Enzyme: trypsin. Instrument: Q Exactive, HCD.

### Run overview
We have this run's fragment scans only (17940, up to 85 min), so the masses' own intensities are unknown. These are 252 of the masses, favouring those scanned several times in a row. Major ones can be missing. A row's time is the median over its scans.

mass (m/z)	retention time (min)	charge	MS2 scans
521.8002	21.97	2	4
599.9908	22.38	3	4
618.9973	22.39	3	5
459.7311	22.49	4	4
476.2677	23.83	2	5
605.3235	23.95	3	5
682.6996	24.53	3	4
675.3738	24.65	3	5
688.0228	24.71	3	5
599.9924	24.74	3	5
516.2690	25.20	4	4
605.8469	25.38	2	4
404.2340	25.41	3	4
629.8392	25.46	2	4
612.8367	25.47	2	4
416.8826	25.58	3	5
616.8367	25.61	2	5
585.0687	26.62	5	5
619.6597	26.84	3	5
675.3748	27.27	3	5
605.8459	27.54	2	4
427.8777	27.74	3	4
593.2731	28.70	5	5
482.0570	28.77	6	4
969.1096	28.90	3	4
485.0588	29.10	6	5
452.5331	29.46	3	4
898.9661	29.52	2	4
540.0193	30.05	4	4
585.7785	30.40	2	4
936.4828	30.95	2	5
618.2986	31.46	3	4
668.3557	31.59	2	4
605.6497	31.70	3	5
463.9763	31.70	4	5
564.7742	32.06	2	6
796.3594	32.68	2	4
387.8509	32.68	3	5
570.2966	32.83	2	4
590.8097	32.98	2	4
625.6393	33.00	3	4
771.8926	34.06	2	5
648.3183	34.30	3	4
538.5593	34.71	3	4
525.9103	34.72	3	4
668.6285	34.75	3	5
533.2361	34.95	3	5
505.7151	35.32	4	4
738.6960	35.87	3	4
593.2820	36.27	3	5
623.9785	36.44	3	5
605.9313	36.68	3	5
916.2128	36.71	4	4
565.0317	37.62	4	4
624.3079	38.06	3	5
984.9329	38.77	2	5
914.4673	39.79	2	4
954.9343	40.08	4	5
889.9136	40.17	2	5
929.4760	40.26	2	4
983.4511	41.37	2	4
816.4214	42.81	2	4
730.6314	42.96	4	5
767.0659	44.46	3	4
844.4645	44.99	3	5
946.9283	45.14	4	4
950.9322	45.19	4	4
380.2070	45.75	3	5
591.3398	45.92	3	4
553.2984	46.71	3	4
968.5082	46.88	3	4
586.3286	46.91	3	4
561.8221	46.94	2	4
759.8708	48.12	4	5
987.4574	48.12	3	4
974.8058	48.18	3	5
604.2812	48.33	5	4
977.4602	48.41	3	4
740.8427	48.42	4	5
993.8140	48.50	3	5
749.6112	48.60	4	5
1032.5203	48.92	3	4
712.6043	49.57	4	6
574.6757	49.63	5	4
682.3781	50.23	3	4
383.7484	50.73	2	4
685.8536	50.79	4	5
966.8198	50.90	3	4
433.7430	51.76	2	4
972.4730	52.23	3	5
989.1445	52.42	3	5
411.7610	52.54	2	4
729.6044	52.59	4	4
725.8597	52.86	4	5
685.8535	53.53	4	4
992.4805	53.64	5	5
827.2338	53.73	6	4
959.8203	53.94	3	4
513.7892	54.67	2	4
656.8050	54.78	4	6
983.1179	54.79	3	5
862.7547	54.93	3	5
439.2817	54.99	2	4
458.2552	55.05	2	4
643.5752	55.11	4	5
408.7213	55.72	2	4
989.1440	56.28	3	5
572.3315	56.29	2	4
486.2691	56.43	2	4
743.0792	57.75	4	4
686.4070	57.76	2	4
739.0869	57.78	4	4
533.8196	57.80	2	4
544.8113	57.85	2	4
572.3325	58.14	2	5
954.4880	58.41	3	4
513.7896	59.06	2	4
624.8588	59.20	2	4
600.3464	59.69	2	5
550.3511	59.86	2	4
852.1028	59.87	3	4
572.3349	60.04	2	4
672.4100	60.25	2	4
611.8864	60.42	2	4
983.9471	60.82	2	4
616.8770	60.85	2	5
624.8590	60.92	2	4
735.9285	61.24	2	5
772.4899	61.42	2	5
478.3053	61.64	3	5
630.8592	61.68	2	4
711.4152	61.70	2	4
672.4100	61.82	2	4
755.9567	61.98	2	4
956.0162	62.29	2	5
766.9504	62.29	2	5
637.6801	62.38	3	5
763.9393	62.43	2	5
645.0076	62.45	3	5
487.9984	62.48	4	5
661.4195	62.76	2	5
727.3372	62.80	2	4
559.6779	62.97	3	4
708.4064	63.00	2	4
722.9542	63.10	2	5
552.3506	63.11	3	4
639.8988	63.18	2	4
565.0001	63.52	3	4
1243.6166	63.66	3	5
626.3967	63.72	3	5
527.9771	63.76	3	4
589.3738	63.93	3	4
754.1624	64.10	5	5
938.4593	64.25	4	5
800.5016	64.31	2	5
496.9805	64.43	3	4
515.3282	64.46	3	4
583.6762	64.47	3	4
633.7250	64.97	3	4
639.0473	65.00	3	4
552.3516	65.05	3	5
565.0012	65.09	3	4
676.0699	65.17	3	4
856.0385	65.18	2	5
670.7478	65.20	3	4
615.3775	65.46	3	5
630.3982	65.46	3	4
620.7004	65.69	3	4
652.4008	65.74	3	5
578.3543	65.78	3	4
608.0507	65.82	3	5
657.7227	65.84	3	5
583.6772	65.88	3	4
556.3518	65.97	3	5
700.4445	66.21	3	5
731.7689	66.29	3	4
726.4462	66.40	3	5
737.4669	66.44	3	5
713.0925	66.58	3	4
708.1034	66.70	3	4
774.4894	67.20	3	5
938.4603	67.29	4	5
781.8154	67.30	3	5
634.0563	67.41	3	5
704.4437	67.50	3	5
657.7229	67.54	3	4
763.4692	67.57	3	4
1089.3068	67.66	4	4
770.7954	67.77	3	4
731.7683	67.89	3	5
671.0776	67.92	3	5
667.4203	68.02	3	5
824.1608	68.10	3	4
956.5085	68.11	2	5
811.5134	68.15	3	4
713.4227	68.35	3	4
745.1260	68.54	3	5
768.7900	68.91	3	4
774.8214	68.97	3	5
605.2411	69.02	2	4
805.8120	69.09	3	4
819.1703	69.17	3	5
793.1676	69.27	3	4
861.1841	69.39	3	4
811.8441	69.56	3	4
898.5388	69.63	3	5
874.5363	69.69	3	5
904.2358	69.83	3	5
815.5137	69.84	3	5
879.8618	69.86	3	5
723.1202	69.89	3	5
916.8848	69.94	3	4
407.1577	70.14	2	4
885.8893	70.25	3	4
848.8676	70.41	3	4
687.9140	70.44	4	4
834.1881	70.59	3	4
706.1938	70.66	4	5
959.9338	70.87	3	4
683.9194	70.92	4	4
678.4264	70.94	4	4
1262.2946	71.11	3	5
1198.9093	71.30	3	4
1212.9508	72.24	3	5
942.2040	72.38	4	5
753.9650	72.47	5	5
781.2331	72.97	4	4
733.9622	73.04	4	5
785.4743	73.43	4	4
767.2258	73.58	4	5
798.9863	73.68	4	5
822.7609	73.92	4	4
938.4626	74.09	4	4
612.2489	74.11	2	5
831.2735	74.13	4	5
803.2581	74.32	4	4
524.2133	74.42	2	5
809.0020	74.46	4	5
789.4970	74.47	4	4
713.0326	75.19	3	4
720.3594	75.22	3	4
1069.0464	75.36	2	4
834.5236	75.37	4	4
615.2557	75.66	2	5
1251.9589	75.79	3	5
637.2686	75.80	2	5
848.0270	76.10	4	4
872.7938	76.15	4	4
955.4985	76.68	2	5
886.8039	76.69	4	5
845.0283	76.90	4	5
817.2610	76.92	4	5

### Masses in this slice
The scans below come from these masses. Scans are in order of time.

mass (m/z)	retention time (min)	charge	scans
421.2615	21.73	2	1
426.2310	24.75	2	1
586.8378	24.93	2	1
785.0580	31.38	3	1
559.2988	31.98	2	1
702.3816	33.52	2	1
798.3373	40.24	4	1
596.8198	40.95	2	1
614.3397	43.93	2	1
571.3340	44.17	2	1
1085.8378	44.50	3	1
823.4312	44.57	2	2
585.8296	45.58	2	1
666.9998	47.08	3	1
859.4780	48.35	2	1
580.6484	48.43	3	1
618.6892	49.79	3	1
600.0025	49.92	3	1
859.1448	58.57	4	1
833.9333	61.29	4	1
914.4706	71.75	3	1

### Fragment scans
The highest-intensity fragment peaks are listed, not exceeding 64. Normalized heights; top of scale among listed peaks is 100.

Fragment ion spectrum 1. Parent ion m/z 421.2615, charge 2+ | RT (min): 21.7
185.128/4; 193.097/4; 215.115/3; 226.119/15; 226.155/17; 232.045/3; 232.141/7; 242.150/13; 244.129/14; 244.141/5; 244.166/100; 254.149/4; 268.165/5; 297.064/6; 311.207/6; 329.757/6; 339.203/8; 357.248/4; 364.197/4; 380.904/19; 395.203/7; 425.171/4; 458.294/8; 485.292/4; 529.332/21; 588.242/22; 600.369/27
Marked peaks: y(2) +PK at 244.166, y(3) +L at 357.248, y(4) +T at 458.294, y(5) +A at 529.332, y(6) +A at 600.369, b(3) +GAI at 242.150, y(2)-H2O at 226.155, int(AI) at 185.128, int(AAT-H2O) at 226.119, int(AAT) at 244.129
Matches:
- GAIAATLPK, probability 0.99

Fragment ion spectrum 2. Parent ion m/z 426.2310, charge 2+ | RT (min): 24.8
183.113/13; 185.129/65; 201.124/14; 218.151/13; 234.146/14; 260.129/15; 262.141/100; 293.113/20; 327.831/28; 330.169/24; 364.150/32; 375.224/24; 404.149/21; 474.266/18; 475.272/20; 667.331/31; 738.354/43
Marked peaks: y(2) +DK at 262.141, y(3) +L at 375.224, y(5) +EY at 667.331, b(2) +LA at 185.129, int(EY) at 293.113, int(AEY) at 364.150
Matches:
- LAEYLDK, probability 0.95

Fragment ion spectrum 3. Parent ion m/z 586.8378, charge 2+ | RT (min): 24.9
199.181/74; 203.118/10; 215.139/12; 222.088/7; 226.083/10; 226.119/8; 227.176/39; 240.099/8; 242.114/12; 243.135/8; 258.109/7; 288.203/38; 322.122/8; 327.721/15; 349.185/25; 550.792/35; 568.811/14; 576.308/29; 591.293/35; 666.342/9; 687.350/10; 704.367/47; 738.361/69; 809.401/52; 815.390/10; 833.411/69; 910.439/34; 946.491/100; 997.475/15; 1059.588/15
Marked peaks: y(3) +SSR at 349.185, y(5) +QV at 576.308, y(6) +Q at 704.367, y(7) +E at 833.411, y(8) +L at 946.491, y(9) +L at 1059.588, b(2) +IL at 227.176, y(6)-NH3 at 687.350, y(7)-H2O at 815.390, a(2) at 199.181, int(LE-CO) at 215.139, int(EQ-H2O) at 240.099, int(LE) at 243.135, int(EQ) at 258.109
Matches:
- ILLEQQVSSR, probability 0.99

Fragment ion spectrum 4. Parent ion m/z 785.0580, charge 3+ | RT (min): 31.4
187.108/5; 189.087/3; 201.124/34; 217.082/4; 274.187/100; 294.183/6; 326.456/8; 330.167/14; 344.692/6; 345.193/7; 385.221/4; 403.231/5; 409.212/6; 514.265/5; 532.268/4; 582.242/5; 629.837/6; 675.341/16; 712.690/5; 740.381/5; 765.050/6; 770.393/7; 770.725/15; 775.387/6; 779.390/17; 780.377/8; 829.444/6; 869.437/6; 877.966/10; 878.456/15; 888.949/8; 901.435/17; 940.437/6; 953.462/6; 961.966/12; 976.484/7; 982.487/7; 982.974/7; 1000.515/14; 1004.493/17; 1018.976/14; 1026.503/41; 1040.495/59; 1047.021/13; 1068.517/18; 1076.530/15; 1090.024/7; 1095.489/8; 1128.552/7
Marked peaks: y(2) +VR at 274.187, y(3) +E at 403.231, y(4) +E at 532.268, y(5)++ +R at 344.692, y(6)++ +E at 409.212, y(10)++ at 629.837, y(14)++ at 829.444, y(16)++ +E[Cation:Na]N at 961.966, y(17)+++ +T at 675.341, b(2) +SL at 201.124, b(3) +E at 330.167, b(5) +TE[Cation:Na] at 582.242, b(10) at 1095.489, b(18)++ at 1040.495, b(19)++ +V at 1090.024, y(3)-H2O at 385.221, y(4)-H2O at 514.265, y(7)-NH3 at 901.435, y(8)-NH3 at 1000.515, y(9)-NH3 at 1128.552, y(15)-NH3++ at 877.966, y(16)-NH3++ at 953.462, y(18)-NH3++ at 1068.517, precursor-NH3+++ at 779.390
Matches:
- SLETENSALQLQVTEREEVR + a sodium ion in place of a proton (+21.982 Da) (site open), probability 0.90

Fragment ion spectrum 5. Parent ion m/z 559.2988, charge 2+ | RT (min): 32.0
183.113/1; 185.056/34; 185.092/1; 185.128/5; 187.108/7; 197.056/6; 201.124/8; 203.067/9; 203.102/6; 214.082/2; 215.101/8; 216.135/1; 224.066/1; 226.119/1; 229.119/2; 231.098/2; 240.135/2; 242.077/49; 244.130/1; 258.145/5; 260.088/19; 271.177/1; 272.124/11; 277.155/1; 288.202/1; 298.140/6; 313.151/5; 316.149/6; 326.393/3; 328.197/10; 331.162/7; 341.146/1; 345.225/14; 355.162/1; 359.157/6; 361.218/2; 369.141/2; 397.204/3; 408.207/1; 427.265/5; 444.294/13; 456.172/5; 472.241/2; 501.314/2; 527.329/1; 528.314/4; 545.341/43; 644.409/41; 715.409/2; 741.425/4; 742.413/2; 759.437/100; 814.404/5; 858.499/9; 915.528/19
Marked peaks: y(2) +LR at 288.202, y(3) +G at 345.225, y(4) +V at 444.294, y(5) +T at 545.341, y(6) +V at 644.409, y(7) +D at 759.437, y(8) +V at 858.499, y(9) +G at 915.528, b(2) +DS at 203.067, b(3) +G at 260.088, b(4) +V at 359.157, y(2)-NH3 at 271.177, y(3)-NH3 at 328.197, y(4)-NH3 at 427.265, y(5)-H2O at 527.329, y(5)-NH3 at 528.314, y(7)-H2O at 741.425, y(7)-NH3 at 742.413, b(2)-H2O at 185.056, b(3)-H2O at 242.077, b(4)-H2O at 341.146, b(5)-H2O at 456.172, a(4) at 331.162, int(VT-H2O) at 183.113, int(VD-CO) at 187.108, int(VT) at 201.124, int(VD) at 215.101, int(SGV-H2O) at 226.119, int(TVG-H2O) at 240.135, int(SGV) at 244.130, int(TVG) at 258.145, int(GVD) at 272.124, int(DVT-H2O) at 298.140, int(DVT) at 316.149
Matches:
- DSGVDVTVGLR, probability 0.99

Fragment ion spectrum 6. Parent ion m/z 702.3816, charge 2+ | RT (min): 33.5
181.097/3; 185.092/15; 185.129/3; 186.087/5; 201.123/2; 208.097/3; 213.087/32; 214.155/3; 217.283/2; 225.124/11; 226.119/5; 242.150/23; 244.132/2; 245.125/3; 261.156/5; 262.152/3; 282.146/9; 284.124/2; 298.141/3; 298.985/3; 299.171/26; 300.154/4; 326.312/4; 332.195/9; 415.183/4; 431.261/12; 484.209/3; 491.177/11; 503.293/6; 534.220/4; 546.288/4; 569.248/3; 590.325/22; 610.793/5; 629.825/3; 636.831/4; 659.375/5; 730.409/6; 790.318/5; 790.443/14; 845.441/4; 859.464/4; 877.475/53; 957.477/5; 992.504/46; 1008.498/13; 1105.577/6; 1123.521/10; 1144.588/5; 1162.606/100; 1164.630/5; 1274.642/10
Marked peaks: y(2) +SR at 262.152, y(4) +LQ at 503.293, y(5) +S at 590.325, y(7) +SL at 790.443, y(8) +S at 877.475, y(9) +D at 992.504, y(10) +L at 1105.577, y(11) +G at 1162.606, b(2) +IQ at 242.150, b(3) +G at 299.171, y(2)-NH3 at 245.125, y(8)-H2O at 859.464, y(11)-H2O at 1144.588, y(12)-H2O++ at 636.831, b(2)-NH3 at 225.124, b(3)-NH3 at 282.146, a(2) at 214.155, int(QG) at 186.087, int(SL) at 201.123
Matches:
- IQGLDSSLSLQSR, probability 0.99
Probable second peptide in the scan: LAPDYDALDVANK/2 at m/z 702.86, with b(2) at 185.129, y(2) at 261.156, y(3) at 332.195, y(4) at 431.261, y(5) at 546.288, y(6) at 659.375, y(7) at 730.409, y(8) at 845.441, y(9) at 1008.498, y(10) at 1123.521

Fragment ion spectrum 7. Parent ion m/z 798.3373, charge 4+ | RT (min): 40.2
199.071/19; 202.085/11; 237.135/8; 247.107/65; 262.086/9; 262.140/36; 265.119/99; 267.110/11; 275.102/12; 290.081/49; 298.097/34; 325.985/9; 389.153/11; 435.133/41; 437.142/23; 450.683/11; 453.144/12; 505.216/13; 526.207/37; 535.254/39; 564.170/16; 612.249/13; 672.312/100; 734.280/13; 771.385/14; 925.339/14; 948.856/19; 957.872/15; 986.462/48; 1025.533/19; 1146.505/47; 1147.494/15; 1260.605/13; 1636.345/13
Marked peaks: y(2) +DK at 262.140, y(4) +C[Carbamidomethyl]L at 535.254, y(5) +H at 672.312, y(6) +V at 771.385, y(8) +SQ at 986.462, y(9) +C[Carbamidomethyl] at 1146.505, b(3) +EYC[Carbamidomethyl] at 453.144, b(2)-H2O at 275.102, b(3)-H2O at 435.133, b(4)-H2O at 564.170, a(2) at 265.119, int(VH) at 237.135, int(C[Carbamidomethyl]E-CO) at 262.086, int(HE) at 267.110, int(C[Carbamidomethyl]E) at 290.081, int(HC[Carbamidomethyl]) at 298.097, int(HGYF) at 505.216, int(HC[Carbamidomethyl]LD) at 526.207
Matches:
- EYC[Carbamidomethyl]EFMHGYFHEEATLC[Carbamidomethyl]SQVHC[Carbamidomethyl]LDK, probability 0.90

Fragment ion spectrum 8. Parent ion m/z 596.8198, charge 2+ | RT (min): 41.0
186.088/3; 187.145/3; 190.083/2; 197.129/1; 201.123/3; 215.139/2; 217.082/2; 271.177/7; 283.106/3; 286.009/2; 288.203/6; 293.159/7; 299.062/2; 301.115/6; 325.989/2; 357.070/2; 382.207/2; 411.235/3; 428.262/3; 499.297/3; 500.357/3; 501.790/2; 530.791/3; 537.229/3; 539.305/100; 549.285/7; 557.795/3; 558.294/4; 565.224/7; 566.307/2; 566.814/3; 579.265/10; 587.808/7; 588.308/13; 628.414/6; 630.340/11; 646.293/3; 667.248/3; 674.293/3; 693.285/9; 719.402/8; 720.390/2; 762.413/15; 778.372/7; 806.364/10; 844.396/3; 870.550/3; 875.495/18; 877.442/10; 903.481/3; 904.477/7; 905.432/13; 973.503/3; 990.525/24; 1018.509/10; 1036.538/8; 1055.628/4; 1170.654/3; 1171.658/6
Marked peaks: y(2) +LR at 288.203, y(4) +LV at 500.357, y(5) +Q at 628.414, y(7) +IE at 870.550, y(9) +GQ at 1055.628, b(5) at 565.224, b(6) +Q at 693.285, b(7) +L at 806.364, b(8) +V at 905.432, b(9) +L at 1018.509, y(2)-NH3 at 271.177, a(5) at 537.229, a(7) at 778.372, a(8) at 877.442, a(9) at 990.525, precursor-H2O++ at 587.808, precursor-NH3++ at 588.308
Matches:
- DGQIEQLVLR + a sodium ion in place of a proton (+21.982 Da) (site open), probability 0.90

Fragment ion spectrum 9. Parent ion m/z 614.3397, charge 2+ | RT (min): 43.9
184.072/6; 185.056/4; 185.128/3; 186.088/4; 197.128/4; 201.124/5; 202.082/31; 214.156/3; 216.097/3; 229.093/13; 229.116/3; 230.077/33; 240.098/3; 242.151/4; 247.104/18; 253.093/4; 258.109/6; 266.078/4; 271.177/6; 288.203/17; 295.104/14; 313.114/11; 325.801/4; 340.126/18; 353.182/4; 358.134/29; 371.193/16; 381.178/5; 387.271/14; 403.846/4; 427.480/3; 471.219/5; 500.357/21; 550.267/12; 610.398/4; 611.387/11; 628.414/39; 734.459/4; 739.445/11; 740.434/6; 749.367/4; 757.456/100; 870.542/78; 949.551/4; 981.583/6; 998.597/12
Relative to scan 8, this peptide measures about 35.04 Da heavier. Shared peaks include scan 8's y(2), y(4), y(5) and y(7).
Marked peaks: y(2) +LR at 288.203, y(3) +V at 387.271, y(4) +L at 500.357, y(5) +Q at 628.414, y(6) +E at 757.456, y(7) +I at 870.542, y(8) +Q at 998.597, b(2) +[Carbamidomethyl]-DG at 230.077, b(3) +Q at 358.134, b(4) +I at 471.219, y(2)-NH3 at 271.177, y(5)-NH3 at 611.387, y(6)-H2O at 739.445, y(6)-NH3 at 740.434, b(3)-H2O at 340.126, a(2) at 202.082, int(GQ) at 186.088, int(QI-CO) at 214.156, int(EQ-H2O) at 240.098, int(QI) at 242.151, int(EQ) at 258.109, int(QIE-H2O) at 353.182, int(QIE) at 371.193
Matches:
- [Carbamidomethyl]-DGQIEQLVLR, probability 0.65
- D[Carbamidomethyl]GQIEQLVLR, probability 0.10
- another sequence or form, probability 0.25

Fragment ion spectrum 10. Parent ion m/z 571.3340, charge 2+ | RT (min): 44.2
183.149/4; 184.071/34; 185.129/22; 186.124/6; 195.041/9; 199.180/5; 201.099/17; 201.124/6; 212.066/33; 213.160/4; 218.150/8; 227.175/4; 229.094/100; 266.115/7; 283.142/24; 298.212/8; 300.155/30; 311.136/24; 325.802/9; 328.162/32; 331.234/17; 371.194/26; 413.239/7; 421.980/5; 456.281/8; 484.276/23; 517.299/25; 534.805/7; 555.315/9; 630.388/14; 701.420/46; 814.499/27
Marked peaks: y(2) +AK at 218.150, y(3) +L at 331.234, y(5) +AD at 517.299, y(6) +L at 630.388, y(7) +A at 701.420, y(8) +L at 814.499, b(2) +NN at 229.094, b(3) +V at 328.162, y(2)-NH3 at 201.124, b(2)-NH3 at 212.066, b(3)-NH3 at 311.136, a(2) at 201.099, int(LA) at 185.129, int(VL) at 213.160, int(LAL) at 298.212, int(LAD) at 300.155, int(ALAD) at 371.194, int(LADL) at 413.239
Matches:
- NNVLALADLAK, probability 0.99

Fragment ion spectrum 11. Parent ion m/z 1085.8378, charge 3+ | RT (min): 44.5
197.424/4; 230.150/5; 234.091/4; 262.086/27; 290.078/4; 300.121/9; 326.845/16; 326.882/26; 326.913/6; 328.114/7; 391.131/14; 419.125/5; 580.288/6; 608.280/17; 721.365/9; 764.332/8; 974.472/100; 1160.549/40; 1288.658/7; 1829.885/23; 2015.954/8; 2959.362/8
Marked peaks: y(6) at 764.332, y(8) +PI at 974.472, y(9) +W at 1160.549, y(10) +K at 1288.658, y(15) at 1829.885, y(16) +W at 2015.954, b(2) +TC[Carbamidomethyl] at 262.086, b(3) +E at 391.131, a(2) at 234.091, int(TK) at 230.150, int(C[Carbamidomethyl]E) at 290.078, int(PDD) at 328.114, int(C[Carbamidomethyl]EE) at 419.125
Matches:
- TC[Carbamidomethyl]EEPASSGAHIWPDDITKWPIC[Carbamidomethyl]TEQAR, probability 0.90

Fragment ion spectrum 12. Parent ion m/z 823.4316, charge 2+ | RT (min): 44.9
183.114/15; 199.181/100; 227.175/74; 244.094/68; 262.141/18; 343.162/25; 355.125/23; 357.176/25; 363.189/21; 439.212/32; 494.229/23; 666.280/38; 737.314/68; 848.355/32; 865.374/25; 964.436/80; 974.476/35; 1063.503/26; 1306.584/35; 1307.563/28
Marked peaks: y(2) +DK at 262.141, y(3) +T at 363.189, y(4) +M at 494.229, y(6) +GD at 666.280, y(7) +A at 737.314, y(8) +Q at 865.374, y(9) +V at 964.436, y(10) +V at 1063.503, y(12) +NE at 1306.584, b(2) +IL at 227.175, y(8)-NH3 at 848.355, a(2) at 199.181, int(NE) at 244.094, int(NEV) at 343.162, int(LNE) at 357.176
Matches:
- ILLNEVVQAGDMTDK, probability 0.99

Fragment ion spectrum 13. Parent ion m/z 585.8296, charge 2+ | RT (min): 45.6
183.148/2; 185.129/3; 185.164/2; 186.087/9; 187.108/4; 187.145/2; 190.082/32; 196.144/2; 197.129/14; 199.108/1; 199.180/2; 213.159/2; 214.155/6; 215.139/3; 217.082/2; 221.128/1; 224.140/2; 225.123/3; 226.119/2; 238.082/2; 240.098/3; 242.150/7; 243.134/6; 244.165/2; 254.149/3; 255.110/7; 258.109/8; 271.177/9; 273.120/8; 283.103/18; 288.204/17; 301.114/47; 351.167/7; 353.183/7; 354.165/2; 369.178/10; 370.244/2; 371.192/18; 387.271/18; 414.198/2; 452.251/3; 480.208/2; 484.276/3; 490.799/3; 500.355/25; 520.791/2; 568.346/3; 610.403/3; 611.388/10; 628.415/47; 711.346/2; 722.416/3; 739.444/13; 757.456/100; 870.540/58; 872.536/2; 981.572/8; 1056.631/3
Against scan 8, the neutral mass is about 21.98 Da lighter. Shared peaks include that scan's y(2), y(4), y(5) and y(7).
Marked peaks: y(2) +LR at 288.204, y(3) +V at 387.271, y(4) +L at 500.355, y(5) +Q at 628.415, y(6) +E at 757.456, y(7) +I at 870.540, b(3) +DGQ at 301.114, b(4) +I at 414.198, y(2)-NH3 at 271.177, y(3)-NH3 at 370.244, y(5)-NH3 at 611.388, y(6)-H2O at 739.444, y(8)-NH3 at 981.572, y(8)-H2O++ at 490.799, b(3)-H2O at 283.103, a(3) at 273.120, int(LV-CO) at 185.164, int(GQ) at 186.087, int(LV) at 213.159, int(QI-CO) at 214.155, int(IE-CO) at 215.139, int(IE-H2O) at 225.123, int(EQ-H2O) at 240.098, int(QI) at 242.150, int(IE) at 243.134, int(EQ) at 258.109, int(QIE-H2O) at 353.183, int(QIE) at 371.192, int(IEQL) at 484.276
Matches:
- DGQIEQLVLR, probability 0.99

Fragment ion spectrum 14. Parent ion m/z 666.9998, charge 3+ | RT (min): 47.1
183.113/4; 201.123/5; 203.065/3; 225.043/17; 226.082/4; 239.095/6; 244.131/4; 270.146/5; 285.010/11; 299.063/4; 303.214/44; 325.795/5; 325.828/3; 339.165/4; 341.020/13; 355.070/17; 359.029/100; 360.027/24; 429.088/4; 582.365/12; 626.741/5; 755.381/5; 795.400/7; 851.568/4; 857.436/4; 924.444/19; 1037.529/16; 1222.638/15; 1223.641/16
Marked peaks: y(2) +KR at 303.214, y(6) at 795.400, y(7) +E at 924.444, y(8) +L at 1037.529, y(10) +GK at 1222.638, b(3)-H2O at 270.146, y(10) isotope at 1223.641
Matches:
- SSISDTWGKLEETFDKR, probability 0.90

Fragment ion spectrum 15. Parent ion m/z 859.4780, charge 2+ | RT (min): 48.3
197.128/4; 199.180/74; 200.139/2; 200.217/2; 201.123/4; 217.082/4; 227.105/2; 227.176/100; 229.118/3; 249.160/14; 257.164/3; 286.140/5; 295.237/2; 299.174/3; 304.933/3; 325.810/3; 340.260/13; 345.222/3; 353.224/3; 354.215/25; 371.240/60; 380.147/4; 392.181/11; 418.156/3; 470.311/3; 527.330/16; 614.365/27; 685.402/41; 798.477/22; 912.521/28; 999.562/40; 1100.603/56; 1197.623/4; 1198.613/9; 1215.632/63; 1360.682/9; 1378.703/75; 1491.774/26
Marked peaks: y(3) +PVR at 371.240, y(4) +V at 470.311, y(5) +G at 527.330, y(6) +S at 614.365, y(7) +A at 685.402, y(8) +L at 798.477, y(9) +N at 912.521, y(10) +S at 999.562, y(11) +T at 1100.603, y(12) +D at 1215.632, y(13) +Y at 1378.703, y(14) +I at 1491.774, b(2) +LL at 227.176, b(3) +I at 340.260, y(2)-NH3 at 257.164, y(3)-NH3 at 354.215, y(12)-H2O at 1197.623, y(12)-NH3 at 1198.613, y(13)-H2O at 1360.682, a(2) at 199.180, int(VP) at 197.128, int(DT) at 217.082, int(YDT) at 380.147, int(IYD) at 392.181, int(DTSN) at 418.156
Matches:
- LLIYDTSNLASGVPVR, probability 0.99

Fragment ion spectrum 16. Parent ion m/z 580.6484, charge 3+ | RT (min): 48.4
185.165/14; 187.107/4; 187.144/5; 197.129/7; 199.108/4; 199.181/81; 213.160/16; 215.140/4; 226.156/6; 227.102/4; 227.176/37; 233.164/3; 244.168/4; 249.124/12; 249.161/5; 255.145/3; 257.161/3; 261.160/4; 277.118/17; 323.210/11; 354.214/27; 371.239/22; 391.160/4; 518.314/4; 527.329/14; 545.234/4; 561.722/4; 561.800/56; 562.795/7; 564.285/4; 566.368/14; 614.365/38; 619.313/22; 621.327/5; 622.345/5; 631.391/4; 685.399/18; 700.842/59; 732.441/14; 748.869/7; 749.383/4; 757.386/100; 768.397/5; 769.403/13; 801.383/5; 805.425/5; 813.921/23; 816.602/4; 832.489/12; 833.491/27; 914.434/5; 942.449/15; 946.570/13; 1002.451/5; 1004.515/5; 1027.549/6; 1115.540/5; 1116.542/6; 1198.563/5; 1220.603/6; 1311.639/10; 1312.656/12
Compared with scan 15, the neutral mass is about 21.98 Da heavier. Recurring here: that scan's b(2), y(3), y(5), y(6) and y(7).
Marked peaks: y(3) +PVR at 371.239, y(5) +GV at 527.329, y(6) +S at 614.365, y(7) +A at 685.399, y(12)++ at 619.313, y(13)++ +Y at 700.842, y(14)++ +I at 757.386, y(15)++ +L at 813.921, b(2) +LL at 227.176, b(8) at 942.449, y(2)-NH3 at 257.161, y(3)-NH3 at 354.214, y(12)-NH3 at 1220.603, y(14)-NH3++ at 748.869, y(15)-NH3++ at 805.425, a(2) at 199.181, int(VP) at 197.129
Matches:
- LLIYDTSNLASGVPVR with a sodium ion in place of a proton (+21.982 Da) (unlocalised), probability 0.90

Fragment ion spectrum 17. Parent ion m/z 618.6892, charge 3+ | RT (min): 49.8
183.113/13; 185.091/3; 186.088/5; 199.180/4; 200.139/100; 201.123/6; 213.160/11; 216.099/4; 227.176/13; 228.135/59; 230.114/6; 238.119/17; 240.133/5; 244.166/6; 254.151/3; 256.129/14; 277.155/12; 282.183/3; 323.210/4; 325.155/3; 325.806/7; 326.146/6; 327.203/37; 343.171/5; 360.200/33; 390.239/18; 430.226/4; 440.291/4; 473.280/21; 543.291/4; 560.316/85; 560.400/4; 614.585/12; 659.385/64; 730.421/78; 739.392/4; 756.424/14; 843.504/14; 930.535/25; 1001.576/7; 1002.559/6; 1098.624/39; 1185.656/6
Marked peaks: y(3) +GQR at 360.200, y(4) +L at 473.280, y(5) +S at 560.316, y(6) +V at 659.385, y(7) +A at 730.421, y(8) +L at 843.504, y(9) +S at 930.535, y(10) +A at 1001.576, y(11) +P at 1098.624, y(12) +S at 1185.656, b(2) +NI at 228.135, b(3) +V at 327.203, b(4) +L at 440.291, b(7) +TQS at 756.424, y(3)-NH3 at 343.171, y(5)-NH3 at 543.291, b(7)-NH3 at 739.392, a(2) at 200.139, int(SL-H2O) at 183.113, int(SP) at 185.091, int(GQ) at 186.088, int(SL) at 201.123, int(IV) at 213.160, int(QS) at 216.099, int(TQ) at 230.114, int(SPA-H2O) at 238.119, int(SPA) at 256.129, int(LTQS) at 430.226
Matches:
- NIVLTQSPASLAVSLGQR, probability 0.99

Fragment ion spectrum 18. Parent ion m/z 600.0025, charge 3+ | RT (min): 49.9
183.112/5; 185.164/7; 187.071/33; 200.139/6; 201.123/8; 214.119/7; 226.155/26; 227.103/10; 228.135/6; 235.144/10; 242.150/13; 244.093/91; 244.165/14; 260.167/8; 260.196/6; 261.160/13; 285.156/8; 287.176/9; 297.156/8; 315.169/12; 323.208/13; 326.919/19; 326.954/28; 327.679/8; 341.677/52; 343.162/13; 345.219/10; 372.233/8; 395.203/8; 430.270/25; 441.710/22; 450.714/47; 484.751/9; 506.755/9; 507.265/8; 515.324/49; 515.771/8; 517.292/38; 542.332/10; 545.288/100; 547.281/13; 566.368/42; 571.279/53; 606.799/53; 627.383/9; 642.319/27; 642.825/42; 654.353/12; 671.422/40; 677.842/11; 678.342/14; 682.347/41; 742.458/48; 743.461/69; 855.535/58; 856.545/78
Marked peaks: y(2) +LK at 260.196, b(5) at 545.288, b(6) +H at 682.347, b(6)++ at 341.677, b(8)++ +MS at 450.714, b(9)++ +L at 507.265, b(10)++ +Q at 571.279, b(11)++ +A at 606.799, b(12)++ +A at 642.319, b(13)++ +A at 677.842, y(13)-NH3++ at 654.353, b(8)-H2O++ at 441.710, a(5) at 517.292, int(AAA) at 214.119, int(AAAA) at 285.156, int(SVAH) at 395.203, b(12)++ isotope at 642.825, b(13)++ isotope at 678.342
Matches:
- RMSVAHMSLQAAAALLK, probability 0.99
Probable second peptide in the scan: DAGVIAGLNVLR/2 at m/z 599.35, with b(2) at 187.071, b(3) at 244.093, b(4) at 343.162, y(6) at 671.422, y(7) at 742.458

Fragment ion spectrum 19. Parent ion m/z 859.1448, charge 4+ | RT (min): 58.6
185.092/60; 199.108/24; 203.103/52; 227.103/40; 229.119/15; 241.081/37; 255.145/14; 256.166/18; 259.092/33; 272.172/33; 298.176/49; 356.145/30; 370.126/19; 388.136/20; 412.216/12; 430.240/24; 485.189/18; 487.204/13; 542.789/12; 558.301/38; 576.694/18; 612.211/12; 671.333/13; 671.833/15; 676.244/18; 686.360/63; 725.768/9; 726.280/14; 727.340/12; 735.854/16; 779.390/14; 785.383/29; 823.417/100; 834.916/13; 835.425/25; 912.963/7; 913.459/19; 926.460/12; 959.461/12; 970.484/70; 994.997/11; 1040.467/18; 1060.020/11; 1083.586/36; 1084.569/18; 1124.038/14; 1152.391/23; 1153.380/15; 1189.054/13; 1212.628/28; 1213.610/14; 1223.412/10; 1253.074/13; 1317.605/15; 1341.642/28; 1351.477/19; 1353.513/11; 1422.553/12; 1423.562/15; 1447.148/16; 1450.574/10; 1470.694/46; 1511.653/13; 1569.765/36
Marked peaks: -
Matches: no confident match

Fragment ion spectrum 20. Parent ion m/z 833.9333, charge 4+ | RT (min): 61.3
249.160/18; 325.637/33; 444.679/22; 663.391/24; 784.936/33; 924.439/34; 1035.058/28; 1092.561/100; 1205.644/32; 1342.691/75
Marked peaks: y(9) at 1092.561, y(10) +L at 1205.644, y(11) +H at 1342.691, y(13)++ +LI at 784.936, a(2) at 249.160
Matches:
- YIQQENFWVGPSSIDLIHLGAK[Carbamidomethyl]FSPC[Carbamidomethyl]IR, probability 0.35
- another sequence or form, probability 0.65

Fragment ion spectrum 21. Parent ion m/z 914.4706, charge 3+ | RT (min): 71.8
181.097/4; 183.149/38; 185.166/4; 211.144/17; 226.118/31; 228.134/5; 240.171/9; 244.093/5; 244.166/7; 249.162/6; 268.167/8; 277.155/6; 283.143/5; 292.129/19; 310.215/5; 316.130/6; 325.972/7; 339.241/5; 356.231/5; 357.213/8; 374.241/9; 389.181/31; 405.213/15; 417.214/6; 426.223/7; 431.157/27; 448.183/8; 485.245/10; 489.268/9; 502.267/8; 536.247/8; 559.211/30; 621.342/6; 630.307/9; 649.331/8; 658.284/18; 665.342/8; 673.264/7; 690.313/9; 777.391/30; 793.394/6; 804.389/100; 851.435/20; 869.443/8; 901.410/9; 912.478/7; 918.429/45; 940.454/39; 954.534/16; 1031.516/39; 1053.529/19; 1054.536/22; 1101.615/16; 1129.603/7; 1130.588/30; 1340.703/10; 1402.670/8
Marked peaks: y(3) +QVK at 374.241, y(4) +D at 489.268, y(6) +PW[Dioxidation] at 804.389, y(7) +N at 918.429, y(8) +L at 1031.516, y(9) +V at 1130.588, y(11) +PI at 1340.703, b(4) at 536.247, b(5) +L at 649.331, b(6) +Q at 777.391, b(7) +Y at 940.454, b(8) +L at 1053.529, y(3)-H2O at 356.231, y(3)-NH3 at 357.213, y(5)-NH3 at 690.313, y(7)-NH3 at 901.410, a(5) at 621.342, int(PI-CO) at 183.149, int(PI) at 211.144, int(PQ) at 226.118, int(LN) at 228.134, int(DQ) at 244.093, int(YL-CO) at 249.162, int(GPI) at 268.167, int(YL) at 277.155, int(QY) at 292.129, int(PIV) at 310.215, int(PW[Dioxidation]) at 316.130, int(PQY) at 389.181, int(QYL) at 405.213, int(PW[Dioxidation]D) at 431.157, int(PQYL) at 502.267, int(PW[Dioxidation]DQ) at 559.211, int(PW[Dioxidation]DQV) at 658.284, b(8) isotope at 1054.536
Matches:
- FPQYLQYLYQGPIVLNPW[Dioxidation]DQVK, probability 0.90

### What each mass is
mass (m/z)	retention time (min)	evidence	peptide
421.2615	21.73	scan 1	GAIAATLPK
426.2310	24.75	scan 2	LAEYLDK
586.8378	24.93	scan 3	ILLEQQVSSR
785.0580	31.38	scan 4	SLETENSALQLQVTEREEVR + a sodium ion in place of a proton (+21.982 Da) (site open)
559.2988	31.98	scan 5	DSGVDVTVGLR
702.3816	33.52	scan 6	IQGLDSSLSLQSR
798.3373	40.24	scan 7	EYC[Carbamidomethyl]EFMHGYFHEEATLC[Carbamidomethyl]SQVHC[Carbamidomethyl]LDK
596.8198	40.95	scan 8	DGQIEQLVLR with a sodium ion in place of a proton (+21.982 Da) (unlocalised)
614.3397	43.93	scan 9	[Carbamidomethyl]-DGQIEQLVLR (uncertain)
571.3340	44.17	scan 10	NNVLALADLAK
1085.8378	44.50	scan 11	TC[Carbamidomethyl]EEPASSGAHIWPDDITKWPIC[Carbamidomethyl]TEQAR
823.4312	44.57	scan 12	ILLNEVVQAGDMTDK
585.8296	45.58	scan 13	DGQIEQLVLR
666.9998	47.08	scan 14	SSISDTWGKLEETFDKR
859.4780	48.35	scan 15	LLIYDTSNLASGVPVR
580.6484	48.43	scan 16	LLIYDTSNLASGVPVR + a sodium ion in place of a proton (+21.982 Da) (site open)
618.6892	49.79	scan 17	NIVLTQSPASLAVSLGQR
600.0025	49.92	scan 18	RMSVAHMSLQAAAALLK
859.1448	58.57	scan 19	unknown
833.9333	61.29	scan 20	YIQQENFWVGPSSIDLIHLGAK[Carbamidomethyl]FSPC[Carbamidomethyl]IR (only a guess)
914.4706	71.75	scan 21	FPQYLQYLYQGPIVLNPW[Dioxidation]DQVK